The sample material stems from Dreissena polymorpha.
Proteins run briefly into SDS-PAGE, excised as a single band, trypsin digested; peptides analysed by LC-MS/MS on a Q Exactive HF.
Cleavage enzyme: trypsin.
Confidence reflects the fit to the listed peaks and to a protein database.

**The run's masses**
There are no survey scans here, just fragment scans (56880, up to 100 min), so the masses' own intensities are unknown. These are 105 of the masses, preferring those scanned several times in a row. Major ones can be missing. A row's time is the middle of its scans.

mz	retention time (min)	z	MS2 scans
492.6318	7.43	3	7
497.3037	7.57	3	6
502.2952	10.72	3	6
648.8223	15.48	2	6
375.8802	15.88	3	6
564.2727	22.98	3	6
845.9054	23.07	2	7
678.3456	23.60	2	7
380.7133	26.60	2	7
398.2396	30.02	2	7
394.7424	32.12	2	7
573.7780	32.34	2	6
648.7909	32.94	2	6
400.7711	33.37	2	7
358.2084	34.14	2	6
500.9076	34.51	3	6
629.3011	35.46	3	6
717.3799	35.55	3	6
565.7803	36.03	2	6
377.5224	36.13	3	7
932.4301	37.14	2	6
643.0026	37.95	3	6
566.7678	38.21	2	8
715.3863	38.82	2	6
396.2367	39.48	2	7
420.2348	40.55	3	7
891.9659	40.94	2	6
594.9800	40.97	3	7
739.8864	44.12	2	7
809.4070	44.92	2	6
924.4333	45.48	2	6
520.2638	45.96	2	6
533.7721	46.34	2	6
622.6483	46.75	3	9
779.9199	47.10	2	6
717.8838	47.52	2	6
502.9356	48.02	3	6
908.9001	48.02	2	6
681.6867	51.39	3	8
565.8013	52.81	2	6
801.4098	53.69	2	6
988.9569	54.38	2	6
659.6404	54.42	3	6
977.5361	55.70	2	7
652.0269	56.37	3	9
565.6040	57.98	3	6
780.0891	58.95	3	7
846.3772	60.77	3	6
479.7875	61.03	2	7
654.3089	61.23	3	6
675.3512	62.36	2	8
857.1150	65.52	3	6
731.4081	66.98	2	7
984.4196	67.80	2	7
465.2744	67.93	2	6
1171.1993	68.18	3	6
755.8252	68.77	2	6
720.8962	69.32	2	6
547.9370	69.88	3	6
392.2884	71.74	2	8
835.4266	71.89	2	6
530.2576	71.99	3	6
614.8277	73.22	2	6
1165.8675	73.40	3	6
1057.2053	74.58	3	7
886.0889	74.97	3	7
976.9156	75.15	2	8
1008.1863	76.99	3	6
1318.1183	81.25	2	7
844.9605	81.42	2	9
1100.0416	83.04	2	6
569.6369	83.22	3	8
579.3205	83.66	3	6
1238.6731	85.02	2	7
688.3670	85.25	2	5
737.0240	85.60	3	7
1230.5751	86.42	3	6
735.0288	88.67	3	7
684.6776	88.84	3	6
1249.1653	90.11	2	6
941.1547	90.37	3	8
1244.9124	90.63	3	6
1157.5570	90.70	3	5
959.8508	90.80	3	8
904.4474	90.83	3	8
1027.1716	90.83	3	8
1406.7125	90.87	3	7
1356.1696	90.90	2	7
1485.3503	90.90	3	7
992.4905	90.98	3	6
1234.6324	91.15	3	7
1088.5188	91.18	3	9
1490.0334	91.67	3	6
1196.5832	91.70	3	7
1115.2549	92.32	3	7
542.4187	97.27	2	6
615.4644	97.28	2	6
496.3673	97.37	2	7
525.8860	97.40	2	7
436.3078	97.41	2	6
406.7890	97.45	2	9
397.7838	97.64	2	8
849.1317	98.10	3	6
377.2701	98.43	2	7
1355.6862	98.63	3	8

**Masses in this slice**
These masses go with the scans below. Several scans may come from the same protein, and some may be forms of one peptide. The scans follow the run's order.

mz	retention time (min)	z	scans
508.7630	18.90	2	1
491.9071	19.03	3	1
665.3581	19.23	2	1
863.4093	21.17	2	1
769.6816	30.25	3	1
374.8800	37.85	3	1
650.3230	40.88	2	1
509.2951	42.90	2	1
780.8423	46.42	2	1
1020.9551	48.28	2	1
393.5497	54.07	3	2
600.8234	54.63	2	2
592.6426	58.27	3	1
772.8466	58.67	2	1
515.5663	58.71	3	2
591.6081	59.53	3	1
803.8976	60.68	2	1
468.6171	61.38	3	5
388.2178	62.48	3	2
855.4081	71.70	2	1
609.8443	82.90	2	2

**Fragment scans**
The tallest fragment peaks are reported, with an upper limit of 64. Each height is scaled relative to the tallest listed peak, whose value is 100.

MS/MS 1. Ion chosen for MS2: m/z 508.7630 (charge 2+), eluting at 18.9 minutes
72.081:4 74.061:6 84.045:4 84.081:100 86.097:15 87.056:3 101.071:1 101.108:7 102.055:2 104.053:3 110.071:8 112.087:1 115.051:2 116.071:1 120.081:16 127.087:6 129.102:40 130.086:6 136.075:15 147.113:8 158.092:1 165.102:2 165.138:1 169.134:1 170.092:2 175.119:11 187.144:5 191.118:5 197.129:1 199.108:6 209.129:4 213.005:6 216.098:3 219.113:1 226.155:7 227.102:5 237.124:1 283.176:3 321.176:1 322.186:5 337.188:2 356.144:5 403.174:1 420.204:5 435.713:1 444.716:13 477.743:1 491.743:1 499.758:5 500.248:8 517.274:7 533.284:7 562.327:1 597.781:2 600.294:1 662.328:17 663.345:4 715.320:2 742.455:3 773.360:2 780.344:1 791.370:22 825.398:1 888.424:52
Identified fragments:
* 175.119 = y1
* 420.204 = y3
* 533.284 = y4
* 662.328 = y5
* 791.370 = y6
* 888.424 = y7
* 444.716 = y7^2+
* 226.155 = b2
* 158.092 = y1-NH3
* 403.174 = y3-NH3
* 773.360 = y6-H2O
* 435.713 = y7-H2O^2+
* 209.129 = b2-NH3
* 337.188 = b3-H2O
* 101.108 = a1
* 499.758 = precursor-H2O^2+
* 500.248 = precursor-NH3^2+
* 356.144 = internal PEE
* 84.045 = immonium E-H2O
* 84.081 = immonium K-NH3
* 86.097 = immonium L/I
* 87.056 = immonium N
* 102.055 = immonium E
* 104.053 = immonium M
* 112.087 = immonium R-NH3
ID: KPEEINMR
Chance of being right: 0.99

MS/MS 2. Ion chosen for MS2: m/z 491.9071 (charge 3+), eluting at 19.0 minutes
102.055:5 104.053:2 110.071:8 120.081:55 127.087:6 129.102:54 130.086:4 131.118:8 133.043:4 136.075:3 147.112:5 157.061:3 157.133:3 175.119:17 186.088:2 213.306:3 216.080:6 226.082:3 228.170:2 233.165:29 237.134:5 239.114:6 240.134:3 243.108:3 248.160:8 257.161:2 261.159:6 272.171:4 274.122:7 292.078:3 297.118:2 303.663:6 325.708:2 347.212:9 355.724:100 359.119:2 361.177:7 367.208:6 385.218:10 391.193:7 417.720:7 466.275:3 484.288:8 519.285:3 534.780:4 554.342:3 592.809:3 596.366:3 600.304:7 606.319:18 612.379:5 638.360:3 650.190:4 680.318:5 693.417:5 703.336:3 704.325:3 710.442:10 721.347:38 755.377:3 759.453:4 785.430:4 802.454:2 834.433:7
Identified fragments:
* 175.119 = y1
* 272.171 = y2
* 710.442 = y6
* 355.724 = y6^2+
* 534.780 = y9^2+
* 600.304 = y10^2+
* 680.318 = y11^2+
* 274.122 = b2
* 596.366 = y5-NH3
* 693.417 = y6-NH3
* 347.212 = y6-NH3^2+
* 359.119 = internal NED
* 102.055 = immonium E
* 104.053 = immonium M
* 133.043 = immonium C(cam)
ID: IC[Carbamidomethyl]MNEDPGKRPR selected as M+1
Chance of being right: 0.99

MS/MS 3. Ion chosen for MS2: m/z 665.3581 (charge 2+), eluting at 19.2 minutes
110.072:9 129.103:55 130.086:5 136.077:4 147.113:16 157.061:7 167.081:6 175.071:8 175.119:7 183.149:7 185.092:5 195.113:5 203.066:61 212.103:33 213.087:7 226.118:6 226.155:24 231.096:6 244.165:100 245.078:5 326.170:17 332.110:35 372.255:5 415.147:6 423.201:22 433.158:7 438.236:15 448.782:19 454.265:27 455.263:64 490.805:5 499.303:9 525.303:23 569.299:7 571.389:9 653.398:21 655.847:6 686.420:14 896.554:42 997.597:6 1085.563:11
Identified fragments:
* 147.113 = y1
* 244.165 = y2
* 372.255 = y3
* 571.389 = y5
* 686.420 = y6
* 896.554 = y8
* 448.782 = y8^2+
* 997.597 = y9
* 499.303 = y9^2+
* 203.066 = b2
* 332.110 = b3
* 433.158 = b4
* 1085.563 = b10
* 129.103 = y1-H2O
* 130.086 = y1-NH3
* 226.155 = y2-H2O
* 415.147 = b4-H2O
* 175.071 = a2
* 655.847 = precursor-H2O^2+
* 213.087 = internal ET-H2O
* 231.096 = internal ET
* 245.078 = internal DE
* 326.170 = internal PLD
* 454.265 = internal PLDK
* 525.303 = internal PLDKA
* 653.398 = internal PLDKAK
ID: SDETPLDKAKPK selected as M+1
Chance of being right: 0.99

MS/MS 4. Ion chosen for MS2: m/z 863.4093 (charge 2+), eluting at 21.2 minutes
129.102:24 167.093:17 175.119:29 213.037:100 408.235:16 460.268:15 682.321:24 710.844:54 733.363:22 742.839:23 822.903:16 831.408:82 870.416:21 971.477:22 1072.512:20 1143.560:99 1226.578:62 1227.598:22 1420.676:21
Identified fragments:
* 175.119 = y1
* 460.268 = y3
* 733.363 = y6
* 870.416 = y7
* 971.477 = y8
* 1072.512 = y9
* 1143.560 = y10
* 742.839 = y13^2+
* 1420.676 = y13-CH4SO
* 710.844 = y13-CH4SO^2+
* 831.408 = precursor-CH4SO^2+
ID: LQGHM[Oxidation]ATTHSGEVWR
Chance of being right: 0.99

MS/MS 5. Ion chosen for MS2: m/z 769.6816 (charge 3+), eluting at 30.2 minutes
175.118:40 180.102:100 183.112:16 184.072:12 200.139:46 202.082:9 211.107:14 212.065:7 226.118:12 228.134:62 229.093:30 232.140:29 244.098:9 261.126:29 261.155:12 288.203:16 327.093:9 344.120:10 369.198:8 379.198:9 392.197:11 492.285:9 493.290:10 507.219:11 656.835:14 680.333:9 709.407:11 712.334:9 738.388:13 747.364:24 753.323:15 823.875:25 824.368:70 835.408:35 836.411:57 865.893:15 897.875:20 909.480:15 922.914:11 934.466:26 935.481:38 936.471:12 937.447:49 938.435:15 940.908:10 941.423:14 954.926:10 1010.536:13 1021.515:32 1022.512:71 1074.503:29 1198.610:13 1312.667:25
Identified fragments:
* 175.118 = y1
* 369.198 = y3
* 753.323 = y6
* 824.368 = y7
* 937.447 = y8
* 1074.503 = y9
* 680.333 = y12^2+
* 823.875 = y15^2+
* 228.134 = b2
* 211.107 = b2-NH3
* 200.139 = a2
ID: INATNM[Oxidation]GDDTALHLAC[Carbamidomethyl]SHGHR
Chance of being right: 0.90

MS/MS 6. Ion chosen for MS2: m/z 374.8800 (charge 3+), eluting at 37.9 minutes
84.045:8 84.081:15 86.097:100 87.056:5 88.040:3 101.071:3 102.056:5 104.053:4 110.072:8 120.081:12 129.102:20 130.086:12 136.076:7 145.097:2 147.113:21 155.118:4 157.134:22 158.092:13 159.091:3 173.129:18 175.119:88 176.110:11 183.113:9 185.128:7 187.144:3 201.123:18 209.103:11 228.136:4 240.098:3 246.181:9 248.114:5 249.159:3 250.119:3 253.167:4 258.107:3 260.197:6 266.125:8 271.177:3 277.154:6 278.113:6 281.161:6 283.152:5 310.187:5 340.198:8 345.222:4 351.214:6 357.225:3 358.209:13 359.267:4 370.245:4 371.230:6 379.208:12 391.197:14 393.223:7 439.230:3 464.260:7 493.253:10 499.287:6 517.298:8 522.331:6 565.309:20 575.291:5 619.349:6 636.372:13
Identified fragments:
* 147.113 = y1
* 260.197 = y2
* 517.298 = y4
* 209.103 = b2
* 266.125 = b3
* 379.208 = b4
* 493.253 = b5
* 129.102 = y1-H2O
* 130.086 = y1-NH3
* 370.245 = y3-H2O
* 371.230 = y3-NH3
* 499.287 = y4-H2O
* 248.114 = b3-H2O
* 351.214 = a4
* 84.045 = immonium E-H2O
* 84.081 = immonium K-NH3
* 86.097 = immonium L/I
* 87.056 = immonium N
* 101.071 = immonium Q
* 102.056 = immonium E
* 110.072 = immonium H
ID: HAGINIEQLK
Chance of being right: 0.99

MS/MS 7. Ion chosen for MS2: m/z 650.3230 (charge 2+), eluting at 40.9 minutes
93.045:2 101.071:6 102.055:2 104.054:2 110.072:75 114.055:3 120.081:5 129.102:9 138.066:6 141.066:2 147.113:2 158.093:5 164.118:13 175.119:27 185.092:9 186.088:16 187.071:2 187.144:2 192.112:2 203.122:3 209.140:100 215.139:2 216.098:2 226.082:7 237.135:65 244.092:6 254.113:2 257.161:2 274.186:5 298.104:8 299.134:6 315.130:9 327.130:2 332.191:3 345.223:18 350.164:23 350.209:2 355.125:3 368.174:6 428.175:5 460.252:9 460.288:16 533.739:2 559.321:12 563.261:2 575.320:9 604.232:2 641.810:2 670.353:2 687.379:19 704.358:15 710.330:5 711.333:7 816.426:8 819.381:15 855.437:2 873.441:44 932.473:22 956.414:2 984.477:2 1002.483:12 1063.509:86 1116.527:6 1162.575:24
Identified fragments:
* 175.119 = y1
* 460.288 = y4
* 575.320 = y5
* 704.358 = y6
* 819.381 = y7
* 932.473 = y8
* 1063.509 = y9
* 1162.575 = y10
* 237.135 = b2
* 368.174 = b3
* 563.261 = b10^2+
* 158.093 = y1-NH3
* 350.164 = b3-H2O
* 209.140 = a2
* 641.810 = precursor-NH3^2+
* 187.144 = internal LT-CO
* 215.139 = internal LT
* 102.055 = immonium E
* 104.054 = immonium M
* 110.072 = immonium H
ID: HVMIDEDLTAR
Chance of being right: 0.99

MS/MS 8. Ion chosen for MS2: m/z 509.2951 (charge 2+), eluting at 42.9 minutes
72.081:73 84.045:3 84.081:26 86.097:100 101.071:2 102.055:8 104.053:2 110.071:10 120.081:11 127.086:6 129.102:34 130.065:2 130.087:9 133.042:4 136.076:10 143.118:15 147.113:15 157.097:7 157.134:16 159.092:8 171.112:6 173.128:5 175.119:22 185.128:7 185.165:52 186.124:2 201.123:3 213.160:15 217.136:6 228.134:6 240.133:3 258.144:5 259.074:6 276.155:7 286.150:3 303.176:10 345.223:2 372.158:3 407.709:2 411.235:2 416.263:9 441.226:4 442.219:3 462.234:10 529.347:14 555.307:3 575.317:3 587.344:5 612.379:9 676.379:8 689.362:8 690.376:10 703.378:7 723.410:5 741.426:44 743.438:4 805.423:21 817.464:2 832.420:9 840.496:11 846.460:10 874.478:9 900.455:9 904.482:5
Identified fragments:
* 175.119 = y1
* 303.176 = y2
* 416.263 = y3
* 529.347 = y4
* 676.379 = y5
* 805.423 = y6
* 904.482 = y7
* 213.160 = b2
* 286.150 = y2-NH3
* 612.379 = y5-CH4SO
* 741.426 = y6-CH4SO
* 840.496 = y7-CH4SO
* 185.165 = a2
* 72.081 = immonium V
* 84.045 = immonium E-H2O
* 86.097 = immonium L/I
* 101.071 = immonium Q
* 102.055 = immonium E
* 104.053 = immonium M
ID: IVEM[Oxidation]LIQR
Chance of being right: 0.90

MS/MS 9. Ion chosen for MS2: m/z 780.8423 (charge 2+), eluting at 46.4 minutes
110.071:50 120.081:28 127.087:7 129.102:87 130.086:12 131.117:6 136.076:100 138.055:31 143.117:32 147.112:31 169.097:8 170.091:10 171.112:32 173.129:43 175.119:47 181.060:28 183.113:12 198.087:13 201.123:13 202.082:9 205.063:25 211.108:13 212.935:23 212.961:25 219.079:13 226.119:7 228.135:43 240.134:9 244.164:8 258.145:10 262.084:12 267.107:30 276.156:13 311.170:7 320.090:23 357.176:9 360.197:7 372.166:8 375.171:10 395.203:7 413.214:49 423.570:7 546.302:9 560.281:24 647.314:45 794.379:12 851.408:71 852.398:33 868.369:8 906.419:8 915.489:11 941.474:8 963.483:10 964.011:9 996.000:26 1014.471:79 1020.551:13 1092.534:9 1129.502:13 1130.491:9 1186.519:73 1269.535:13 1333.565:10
Identified fragments:
* 147.112 = y1
* 276.156 = y2
* 413.214 = y3
* 560.281 = y4
* 647.314 = y5
* 794.379 = y6
* 851.408 = y7
* 1014.471 = y8
* 1129.502 = y9
* 1186.519 = y10
* 1333.565 = y11
* 228.135 = b2
* 375.171 = b3
* 129.102 = y1-H2O
* 130.086 = y1-NH3
* 258.145 = y2-H2O
* 395.203 = y3-H2O
* 211.108 = b2-NH3
* 311.170 = b3-CH4SO
* 205.063 = internal M[Oxidation]G
* 262.084 = internal NM[Oxidation]
* 267.107 = internal HE
* 320.090 = internal M[Oxidation]GD
* 372.166 = internal SFH
* 110.071 = immonium H
* 120.081 = immonium F
* 136.076 = immonium Y
ID: INM[Oxidation]GDYGFSFHEK
Chance of being right: 0.99

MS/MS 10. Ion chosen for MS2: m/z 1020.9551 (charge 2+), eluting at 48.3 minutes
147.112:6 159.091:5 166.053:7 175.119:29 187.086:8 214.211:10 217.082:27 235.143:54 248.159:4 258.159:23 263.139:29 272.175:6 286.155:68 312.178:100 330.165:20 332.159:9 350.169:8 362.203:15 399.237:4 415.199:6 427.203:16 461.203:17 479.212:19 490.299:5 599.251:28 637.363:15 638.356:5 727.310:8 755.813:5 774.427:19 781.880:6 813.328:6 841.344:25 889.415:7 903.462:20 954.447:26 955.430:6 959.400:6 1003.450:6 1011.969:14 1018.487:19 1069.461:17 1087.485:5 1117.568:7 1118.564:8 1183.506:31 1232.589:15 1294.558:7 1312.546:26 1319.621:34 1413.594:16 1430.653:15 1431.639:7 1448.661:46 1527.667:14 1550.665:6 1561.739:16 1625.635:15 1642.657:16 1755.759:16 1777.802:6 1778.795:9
Identified fragments:
* 175.119 = y1
* 312.178 = y2
* 427.203 = y3
* 599.251 = y5
* 727.310 = y6
* 841.344 = y7
* 954.447 = y8
* 1069.461 = y9
* 1183.506 = y10
* 1312.546 = y11
* 1413.594 = y12
* 1527.667 = y13
* 1642.657 = y14
* 1755.759 = y15
* 286.155 = b2
* 399.237 = b3
* 1087.485 = b9
* 1294.558 = y11-H2O
* 755.813 = y13-NH3^2+
* 1625.635 = y14-NH3
* 813.328 = y14-NH3^2+
* 955.430 = b8-NH3
* 258.159 = a2
* 415.199 = internal WLD
* 159.091 = immonium W
ID: VWLDNTENDLNQGDDHR
Chance of being right: 0.99

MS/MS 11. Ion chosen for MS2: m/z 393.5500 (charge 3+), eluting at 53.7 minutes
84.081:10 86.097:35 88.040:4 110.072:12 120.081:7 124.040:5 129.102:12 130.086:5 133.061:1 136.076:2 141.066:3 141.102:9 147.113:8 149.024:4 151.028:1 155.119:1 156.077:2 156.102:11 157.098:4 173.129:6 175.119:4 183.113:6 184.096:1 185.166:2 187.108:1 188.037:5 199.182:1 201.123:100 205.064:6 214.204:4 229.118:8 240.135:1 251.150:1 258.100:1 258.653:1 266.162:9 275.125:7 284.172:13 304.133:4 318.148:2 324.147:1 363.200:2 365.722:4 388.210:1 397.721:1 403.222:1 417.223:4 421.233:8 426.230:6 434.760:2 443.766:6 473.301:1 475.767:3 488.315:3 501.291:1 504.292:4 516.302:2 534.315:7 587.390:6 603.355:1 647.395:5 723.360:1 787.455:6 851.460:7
Identified fragments:
* 147.113 = y1
* 284.172 = y2
* 421.233 = y3
* 534.315 = y4
* 647.395 = y5
* 397.721 = y6^2+
* 851.460 = y7
* 426.230 = y7^2+
* 475.767 = y8^2+
* 229.118 = b2
* 129.102 = y1-H2O
* 130.086 = y1-NH3
* 266.162 = y2-H2O
* 403.222 = y3-H2O
* 516.302 = y4-H2O
* 365.722 = y6-CH4SO^2+
* 787.455 = y7-CH4SO
* 443.766 = y8-CH4SO^2+
* 88.040 = a1
* 201.123 = a2
* 157.098 = internal VG
* 205.064 = internal GM[Oxidation]
* 251.150 = internal LH
* 275.125 = internal HH
* 304.133 = internal VGM[Oxidation]
* 318.148 = internal GM[Oxidation]L
* 388.210 = internal LHH
* 501.291 = internal LLHH
* 84.081 = immonium K-NH3
* 86.097 = immonium L/I
* 110.072 = immonium H
ID: DIVGM[Oxidation]LLHHK
Chance of being right: 0.99

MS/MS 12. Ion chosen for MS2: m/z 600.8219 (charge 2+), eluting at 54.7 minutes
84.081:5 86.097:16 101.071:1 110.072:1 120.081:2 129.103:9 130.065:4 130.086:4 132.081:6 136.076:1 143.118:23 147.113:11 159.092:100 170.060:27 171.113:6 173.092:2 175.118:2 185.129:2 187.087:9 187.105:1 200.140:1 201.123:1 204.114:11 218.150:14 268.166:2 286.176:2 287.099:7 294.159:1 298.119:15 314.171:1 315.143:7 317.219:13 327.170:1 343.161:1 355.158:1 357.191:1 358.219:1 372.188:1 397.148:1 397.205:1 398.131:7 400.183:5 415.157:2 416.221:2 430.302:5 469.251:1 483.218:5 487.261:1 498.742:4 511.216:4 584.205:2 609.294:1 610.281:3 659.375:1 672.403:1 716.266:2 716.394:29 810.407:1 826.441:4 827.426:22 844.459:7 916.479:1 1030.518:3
Identified fragments:
* 147.113 = y1
* 218.150 = y2
* 317.219 = y3
* 430.302 = y4
* 659.375 = y6
* 716.394 = y7
* 844.459 = y8
* 171.113 = b2
* 357.191 = b3
* 129.103 = y1-H2O
* 130.086 = y1-NH3
* 200.140 = y2-H2O
* 201.123 = y2-NH3
* 826.441 = y8-H2O
* 827.426 = y8-NH3
* 143.118 = a2
* 287.099 = internal GND
* 315.143 = internal WQ
* 343.161 = internal NDI
* 400.183 = internal GNDI
* 415.157 = internal QGND
* 84.081 = immonium K-NH3
* 86.097 = immonium L/I
* 101.071 = immonium Q
* 159.092 = immonium W
ID: GLWQGNDIVAK
Chance of being right: 0.99

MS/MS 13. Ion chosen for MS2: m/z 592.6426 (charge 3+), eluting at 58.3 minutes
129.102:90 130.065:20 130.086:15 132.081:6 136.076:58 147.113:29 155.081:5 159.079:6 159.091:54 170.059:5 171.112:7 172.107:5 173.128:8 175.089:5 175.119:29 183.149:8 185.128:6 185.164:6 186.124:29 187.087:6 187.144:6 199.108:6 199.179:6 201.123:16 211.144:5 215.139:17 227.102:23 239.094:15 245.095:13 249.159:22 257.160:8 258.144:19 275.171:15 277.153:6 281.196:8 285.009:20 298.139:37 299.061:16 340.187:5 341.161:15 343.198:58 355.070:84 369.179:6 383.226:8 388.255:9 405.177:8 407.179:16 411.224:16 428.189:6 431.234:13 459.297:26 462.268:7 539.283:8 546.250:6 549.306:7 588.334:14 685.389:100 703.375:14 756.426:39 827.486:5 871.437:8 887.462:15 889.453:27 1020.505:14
Identified fragments:
* 147.113 = y1
* 275.171 = y2
* 388.255 = y3
* 459.297 = y4
* 588.334 = y5
* 685.389 = y6
* 343.198 = y6^2+
* 756.426 = y7
* 887.462 = y8
* 186.124 = b2
* 462.268 = b4
* 549.306 = b5
* 703.375 = b7
* 889.453 = b8
* 1020.505 = b9
* 129.102 = y1-H2O
* 130.086 = y1-NH3
* 257.160 = y2-H2O
* 258.144 = y2-NH3
* 281.196 = b3-H2O
* 871.437 = b8-H2O
* 155.081 = internal PG
* 185.128 = internal AL
* 199.108 = internal PE-CO
* 227.102 = internal PE
* 249.159 = internal LY-CO
* 277.153 = internal LY
* 298.139 = internal APE
* 341.161 = internal PGW
* 369.179 = internal APEA
* 405.177 = internal YSPG
* 411.224 = internal PEAL
* 539.283 = internal PEALQ
* 136.076 = immonium Y
* 159.091 = immonium W
ID: GKLYSPGWMAPEALQK
Chance of being right: 0.99

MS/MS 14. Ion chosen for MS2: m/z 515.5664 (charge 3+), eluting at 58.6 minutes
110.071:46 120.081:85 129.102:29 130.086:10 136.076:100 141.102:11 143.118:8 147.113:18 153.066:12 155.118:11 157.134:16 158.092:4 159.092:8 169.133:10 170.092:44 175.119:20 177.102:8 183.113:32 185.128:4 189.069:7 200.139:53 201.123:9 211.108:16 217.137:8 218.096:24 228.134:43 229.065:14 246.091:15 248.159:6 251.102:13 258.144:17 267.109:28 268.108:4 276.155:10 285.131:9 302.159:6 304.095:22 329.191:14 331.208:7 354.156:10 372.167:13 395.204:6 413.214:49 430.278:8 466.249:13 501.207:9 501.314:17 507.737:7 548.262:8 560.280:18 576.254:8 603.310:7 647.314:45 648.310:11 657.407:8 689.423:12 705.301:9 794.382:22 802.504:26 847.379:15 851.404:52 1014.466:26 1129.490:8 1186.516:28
Relative to scan 9, the neutral mass is about 15.99 Da lighter. The peaks in common include that scan's y3, y4, y5, y6, y7, y8, y9 and y10.
Identified fragments:
* 147.113 = y1
* 276.155 = y2
* 413.214 = y3
* 560.280 = y4
* 647.314 = y5
* 794.382 = y6
* 851.404 = y7
* 1014.466 = y8
* 507.737 = y8^2+
* 1129.490 = y9
* 1186.516 = y10
* 228.134 = b2
* 129.102 = y1-H2O
* 130.086 = y1-NH3
* 258.144 = y2-H2O
* 395.204 = y3-H2O
* 211.108 = b2-NH3
* 200.139 = a2
* 189.069 = internal MG
* 218.096 = internal NM-CO
* 246.091 = internal NM
* 267.109 = internal HE
* 304.095 = internal MGD
* 354.156 = internal SFH-H2O
* 372.167 = internal SFH
* 501.207 = internal SFHE
* 110.071 = immonium H
* 120.081 = immonium F
* 136.076 = immonium Y
ID: INMGDYGFSFHEK
Chance of being right: 0.99

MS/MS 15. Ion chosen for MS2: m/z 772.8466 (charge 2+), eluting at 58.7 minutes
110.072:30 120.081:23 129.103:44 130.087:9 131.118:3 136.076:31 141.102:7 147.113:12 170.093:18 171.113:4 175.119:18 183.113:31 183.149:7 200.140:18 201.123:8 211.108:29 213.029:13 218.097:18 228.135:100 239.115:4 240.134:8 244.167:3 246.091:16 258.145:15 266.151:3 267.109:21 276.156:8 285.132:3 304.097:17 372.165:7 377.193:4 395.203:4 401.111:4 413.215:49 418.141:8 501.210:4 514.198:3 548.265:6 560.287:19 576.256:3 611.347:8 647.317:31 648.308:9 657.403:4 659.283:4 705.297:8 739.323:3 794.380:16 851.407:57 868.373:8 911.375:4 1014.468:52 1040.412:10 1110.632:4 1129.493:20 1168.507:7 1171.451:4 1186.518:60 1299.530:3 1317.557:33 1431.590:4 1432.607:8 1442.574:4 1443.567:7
The same neutral mass as scan 14, in a different charge state and at about the same time. The peaks in common include scan 14's y3, y4, y5, y6, y7, y8, y9 and y10.
Identified fragments:
* 147.113 = y1
* 276.156 = y2
* 413.215 = y3
* 560.287 = y4
* 647.317 = y5
* 794.380 = y6
* 851.407 = y7
* 1014.468 = y8
* 1129.493 = y9
* 1186.518 = y10
* 1317.557 = y11
* 659.283 = y11^2+
* 1431.590 = y12
* 228.135 = b2
* 129.103 = y1-H2O
* 130.087 = y1-NH3
* 258.145 = y2-H2O
* 395.203 = y3-H2O
* 1168.507 = y10-H2O
* 211.108 = b2-NH3
* 514.198 = b5-NH3
* 200.140 = a2
* 218.097 = internal NM-CO
* 239.115 = internal HE-CO
* 246.091 = internal NM
* 267.109 = internal HE
* 285.132 = internal FH
* 304.097 = internal MGD
* 372.165 = internal SFH
* 418.141 = internal NMGD
* 501.210 = internal SFHE
* 110.072 = immonium H
* 120.081 = immonium F
* 136.076 = immonium Y
ID: INMGDYGFSFHEK
Chance of being right: 0.99

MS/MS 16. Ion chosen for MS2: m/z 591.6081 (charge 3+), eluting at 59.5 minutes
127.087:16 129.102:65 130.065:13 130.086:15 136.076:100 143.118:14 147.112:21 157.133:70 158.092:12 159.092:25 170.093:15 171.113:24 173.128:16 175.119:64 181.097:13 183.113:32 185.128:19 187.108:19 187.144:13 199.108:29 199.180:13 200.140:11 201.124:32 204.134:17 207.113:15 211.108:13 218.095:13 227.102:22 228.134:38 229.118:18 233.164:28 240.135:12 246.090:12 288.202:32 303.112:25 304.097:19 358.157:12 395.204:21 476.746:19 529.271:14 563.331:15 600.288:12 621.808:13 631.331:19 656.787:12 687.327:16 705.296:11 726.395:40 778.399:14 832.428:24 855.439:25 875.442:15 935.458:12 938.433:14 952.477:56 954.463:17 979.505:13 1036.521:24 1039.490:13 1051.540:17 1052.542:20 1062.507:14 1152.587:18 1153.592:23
Identified fragments: none
ID: not identified

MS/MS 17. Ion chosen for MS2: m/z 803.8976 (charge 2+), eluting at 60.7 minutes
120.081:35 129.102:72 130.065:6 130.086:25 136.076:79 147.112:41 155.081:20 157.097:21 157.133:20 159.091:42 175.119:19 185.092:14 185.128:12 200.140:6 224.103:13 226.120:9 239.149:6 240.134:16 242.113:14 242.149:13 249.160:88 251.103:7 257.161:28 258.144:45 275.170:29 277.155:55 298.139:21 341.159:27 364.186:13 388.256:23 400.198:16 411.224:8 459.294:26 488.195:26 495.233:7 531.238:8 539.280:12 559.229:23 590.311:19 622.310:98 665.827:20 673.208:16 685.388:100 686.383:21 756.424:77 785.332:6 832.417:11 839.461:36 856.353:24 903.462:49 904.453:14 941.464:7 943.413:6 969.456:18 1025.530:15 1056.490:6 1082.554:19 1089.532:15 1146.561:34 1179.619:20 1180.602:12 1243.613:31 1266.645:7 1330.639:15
Relative to scan 13, the neutral mass is about 169.13 Da lighter. Recurring here: scan 13's y1, y2, y3, y4, y6 and y7.
Identified fragments:
* 147.112 = y1
* 275.170 = y2
* 388.256 = y3
* 459.294 = y4
* 685.388 = y6
* 756.424 = y7
* 903.462 = y8
* 1089.532 = y9
* 1146.561 = y10
* 1243.613 = y11
* 622.310 = y11^2+
* 1330.639 = y12
* 665.827 = y12^2+
* 277.155 = b2
* 364.186 = b3
* 129.102 = y1-H2O
* 130.086 = y1-NH3
* 257.161 = y2-H2O
* 258.144 = y2-NH3
* 839.461 = y8-CH4SO
* 1179.619 = y11-CH4SO
* 590.311 = y11-CH4SO^2+
* 1266.645 = y12-CH4SO
* 249.160 = a2
* 155.081 = internal PG
* 157.097 = internal SP-CO
* 157.133 = internal AL-CO
* 185.092 = internal SP
* 185.128 = internal AL
* 224.103 = internal SPG-H2O
* 242.113 = internal SPG
* 242.149 = internal LQ
* 251.103 = internal YS
* 298.139 = internal APE
* 341.159 = internal PGW
* 411.224 = internal PEAL
* 488.195 = internal PGWM[Oxidation]
* 539.280 = internal PEALQ
* 559.229 = internal PGWM[Oxidation]A
* 136.076 = immonium Y
* 159.091 = immonium W
ID: LYSPGWM[Oxidation]APEALQK
Chance of being right: 0.99

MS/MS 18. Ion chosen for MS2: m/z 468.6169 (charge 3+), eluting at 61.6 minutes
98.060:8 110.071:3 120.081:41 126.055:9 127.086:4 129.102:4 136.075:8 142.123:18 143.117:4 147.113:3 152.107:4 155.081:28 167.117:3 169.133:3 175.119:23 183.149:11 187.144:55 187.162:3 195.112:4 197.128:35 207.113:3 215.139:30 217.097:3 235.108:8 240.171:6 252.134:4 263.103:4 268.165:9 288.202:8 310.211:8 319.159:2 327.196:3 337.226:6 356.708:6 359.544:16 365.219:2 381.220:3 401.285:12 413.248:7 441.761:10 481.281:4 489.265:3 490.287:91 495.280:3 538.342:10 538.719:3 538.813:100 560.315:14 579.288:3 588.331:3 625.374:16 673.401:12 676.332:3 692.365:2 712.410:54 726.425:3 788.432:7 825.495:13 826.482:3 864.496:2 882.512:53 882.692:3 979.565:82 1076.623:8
Identified fragments:
* 175.119 = y1
* 288.202 = y2
* 401.285 = y3
* 538.342 = y4
* 625.374 = y5
* 712.410 = y6
* 356.708 = y6^2+
* 825.495 = y7
* 413.248 = y7^2+
* 882.512 = y8
* 441.761 = y8^2+
* 979.565 = y9
* 490.287 = y9^2+
* 1076.623 = y10
* 538.813 = y10^2+
* 359.544 = y10^3+
* 215.139 = b2
* 864.496 = y8-H2O
* 481.281 = y9-H2O^2+
* 197.128 = b2-H2O
* 310.211 = b3-H2O
* 187.144 = a2
* 127.086 = internal PG-CO
* 155.081 = internal PG
* 167.117 = internal PP-CO
* 195.112 = internal PP
* 252.134 = internal PPG
* 268.165 = internal PGI
* 365.219 = internal IPPG
* 579.288 = internal PGISSH
* 110.071 = immonium H
ID: ITIPPGISSHILR
Chance of being right: 0.99

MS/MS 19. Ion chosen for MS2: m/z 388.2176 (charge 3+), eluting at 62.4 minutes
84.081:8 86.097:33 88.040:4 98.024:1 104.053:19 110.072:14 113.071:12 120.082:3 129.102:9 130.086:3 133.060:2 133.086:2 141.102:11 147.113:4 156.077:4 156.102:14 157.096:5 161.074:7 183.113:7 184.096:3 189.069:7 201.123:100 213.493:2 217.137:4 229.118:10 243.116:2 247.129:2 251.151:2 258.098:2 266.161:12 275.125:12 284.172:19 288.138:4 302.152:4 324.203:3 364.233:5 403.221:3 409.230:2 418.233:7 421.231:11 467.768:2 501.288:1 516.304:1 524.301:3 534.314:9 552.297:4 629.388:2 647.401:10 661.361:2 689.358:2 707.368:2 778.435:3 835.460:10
Against scan 11, this peptide measures about 16.00 Da lighter. Shared peaks include scan 11's b2, y1, y2, y3, y4 and y5. Moved by the same mass, divided by the ion's charge: that scan's y7 to 835.460, y7^2+ to 418.233, y8^2+ to 467.768.
Identified fragments:
* 147.113 = y1
* 284.172 = y2
* 421.231 = y3
* 534.314 = y4
* 647.401 = y5
* 324.203 = y5^2+
* 778.435 = y6
* 835.460 = y7
* 418.233 = y7^2+
* 467.768 = y8^2+
* 229.118 = b2
* 129.102 = y1-H2O
* 130.086 = y1-NH3
* 266.161 = y2-H2O
* 403.221 = y3-H2O
* 516.304 = y4-H2O
* 88.040 = a1
* 201.123 = a2
* 157.096 = internal VG
* 161.074 = internal GM-CO
* 189.069 = internal GM
* 247.129 = internal HH-CO
* 251.151 = internal LH
* 275.125 = internal HH
* 288.138 = internal VGM
* 302.152 = internal GML
* 364.233 = internal LLH
* 84.081 = immonium K-NH3
* 86.097 = immonium L/I
* 104.053 = immonium M
* 110.072 = immonium H
ID: DIVGMLLHHK
Chance of being right: 0.99

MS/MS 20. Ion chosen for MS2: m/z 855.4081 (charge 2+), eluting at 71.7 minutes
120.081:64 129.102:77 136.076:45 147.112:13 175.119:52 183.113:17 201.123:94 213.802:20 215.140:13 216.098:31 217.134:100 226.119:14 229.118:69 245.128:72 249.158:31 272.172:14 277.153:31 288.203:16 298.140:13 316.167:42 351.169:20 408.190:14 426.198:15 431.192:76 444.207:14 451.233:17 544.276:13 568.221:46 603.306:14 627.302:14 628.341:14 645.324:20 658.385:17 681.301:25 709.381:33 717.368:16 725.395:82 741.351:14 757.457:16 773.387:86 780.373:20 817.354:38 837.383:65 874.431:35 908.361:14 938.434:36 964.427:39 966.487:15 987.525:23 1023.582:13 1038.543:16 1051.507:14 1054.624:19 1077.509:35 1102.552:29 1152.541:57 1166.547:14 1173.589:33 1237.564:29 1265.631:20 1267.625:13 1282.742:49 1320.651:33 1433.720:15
Identified fragments:
* 147.112 = y1
* 351.169 = y3
* 837.383 = y7
* 938.434 = y8
* 1051.507 = y9
* 1166.547 = y10
* 1237.564 = y11
* 741.351 = y13^2+
* 229.118 = b2
* 544.276 = b5
* 129.102 = y1-H2O
* 773.387 = y7-CH4SO
* 874.431 = y8-CH4SO
* 1320.651 = y12-CH4SO
* 201.123 = a2
* 316.167 = internal PFA
* 431.192 = internal PFAD
* 645.324 = internal PFADLT
* 120.081 = immonium F
ID: EVPFADLTPM[Oxidation]EIGM[Oxidation]K
Chance of being right: 0.99
Another precursor seems to contribute: DLSQIGESVVIC[Carbamidomethyl]C[Carbamidomethyl]TK [z=2] - y3 408.190, b4 444.207, y4 568.221, y5 681.301, y6 780.373, y10 1152.541

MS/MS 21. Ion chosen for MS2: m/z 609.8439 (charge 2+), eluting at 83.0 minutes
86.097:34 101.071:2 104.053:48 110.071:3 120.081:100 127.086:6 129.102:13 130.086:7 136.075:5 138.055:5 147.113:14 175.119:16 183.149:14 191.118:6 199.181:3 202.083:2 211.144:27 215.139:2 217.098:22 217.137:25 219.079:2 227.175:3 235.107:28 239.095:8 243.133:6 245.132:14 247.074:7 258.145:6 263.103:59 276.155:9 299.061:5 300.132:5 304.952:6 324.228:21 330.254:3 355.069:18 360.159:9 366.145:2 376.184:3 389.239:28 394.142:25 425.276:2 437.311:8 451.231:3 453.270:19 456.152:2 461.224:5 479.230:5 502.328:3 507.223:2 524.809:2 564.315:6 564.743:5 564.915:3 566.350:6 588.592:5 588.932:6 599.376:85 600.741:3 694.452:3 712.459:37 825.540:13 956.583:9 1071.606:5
Identified fragments:
* 147.113 = y1
* 276.155 = y2
* 389.239 = y3
* 502.328 = y4
* 599.376 = y5
* 712.459 = y6
* 825.540 = y7
* 956.583 = y8
* 1071.606 = y9
* 263.103 = b2
* 394.142 = b3
* 507.223 = b4
* 129.102 = y1-H2O
* 130.086 = y1-NH3
* 258.145 = y2-H2O
* 694.452 = y6-H2O
* 235.107 = a2
* 366.145 = a3
* 479.230 = a4
* 183.149 = internal IP-CO
* 199.181 = internal II-CO
* 211.144 = internal IP
* 215.139 = internal LE-CO
* 217.137 = internal MI-CO
* 219.079 = internal DM-CO
* 227.175 = internal II
* 243.133 = internal LE
* 245.132 = internal MI
* 247.074 = internal DM
* 324.228 = internal IIP
* 360.159 = internal DMI
* 437.311 = internal IIPI
* 453.270 = internal PILE
* 86.097 = immonium L/I
* 104.053 = immonium M
* 120.081 = immonium F
ID: FDMIIPILEK
Chance of being right: 0.99

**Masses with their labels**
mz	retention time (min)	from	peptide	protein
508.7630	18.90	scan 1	KPEEINMR	Protein kinase domain-containing protein (A0A9D4K8C6)
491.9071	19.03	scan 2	IC[Carbamidomethyl]MNEDPGKRPR selected as M+1	Protein kinase domain-containing protein (A0A9D4K8C6)
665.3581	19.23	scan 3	SDETPLDKAKPK selected as M+1	Protein kinase domain-containing protein (A0A9D4K8C6)
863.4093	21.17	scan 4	LQGHM[Oxidation]ATTHSGEVWR	Protein kinase domain-containing protein (A0A9D4K8C6)
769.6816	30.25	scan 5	INATNM[Oxidation]GDDTALHLAC[Carbamidomethyl]SHGHR	Protein kinase domain-containing protein (A0A9D4K8C6)
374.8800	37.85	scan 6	HAGINIEQLK	Protein kinase domain-containing protein (A0A9D4K8C6)
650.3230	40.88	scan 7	HVMIDEDLTAR	Protein kinase domain-containing protein (A0A9D4K8C6)
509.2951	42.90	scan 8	IVEM[Oxidation]LIQR	Protein kinase domain-containing protein (A0A9D4K8C6)
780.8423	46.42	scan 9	INM[Oxidation]GDYGFSFHEK	Protein kinase domain-containing protein (A0A9D4K8C6)
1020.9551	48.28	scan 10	VWLDNTENDLNQGDDHR	Protein kinase domain-containing protein (A0A9D4K8C6)
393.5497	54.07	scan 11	DIVGM[Oxidation]LLHHK	Protein kinase domain-containing protein (A0A9D4K8C6)
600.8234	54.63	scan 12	GLWQGNDIVAK	Protein kinase domain-containing protein (A0A9D4K8C6)
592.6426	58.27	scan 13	GKLYSPGWMAPEALQK	Protein kinase domain-containing protein (A0A9D4K8C6)
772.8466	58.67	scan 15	INMGDYGFSFHEK	Protein kinase domain-containing protein (A0A9D4K8C6)
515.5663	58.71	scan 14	INMGDYGFSFHEK	Protein kinase domain-containing protein (A0A9D4K8C6)
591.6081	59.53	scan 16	unlabelled	-
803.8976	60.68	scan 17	LYSPGWM[Oxidation]APEALQK	Protein kinase domain-containing protein (A0A9D4K8C6)
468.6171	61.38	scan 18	ITIPPGISSHILR	Protein kinase domain-containing protein (A0A9D4K8C6)
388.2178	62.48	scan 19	DIVGMLLHHK	Protein kinase domain-containing protein (A0A9D4K8C6)
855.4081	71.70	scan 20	EVPFADLTPM[Oxidation]EIGM[Oxidation]K	Protein kinase domain-containing protein (A0A9D4K8C6)
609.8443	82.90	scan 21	FDMIIPILEK	Protein kinase domain-containing protein (A0A9D4K8C6)

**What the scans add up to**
- Scans 1, 2, 3, 4, 5, 6, 7, 8, 9, 10, 11, 12, 13, 14, 15, 17, 18, 19, 20 and 21: 17 peptides of Protein kinase domain-containing protein (DPMN_108067, A0A9D4K8C6). These scans cover residues 18-34, 49-56, 60-90, 132-143, 184-219, 321-368, 386-400, 408-420 and 424-445 of its 445 residues.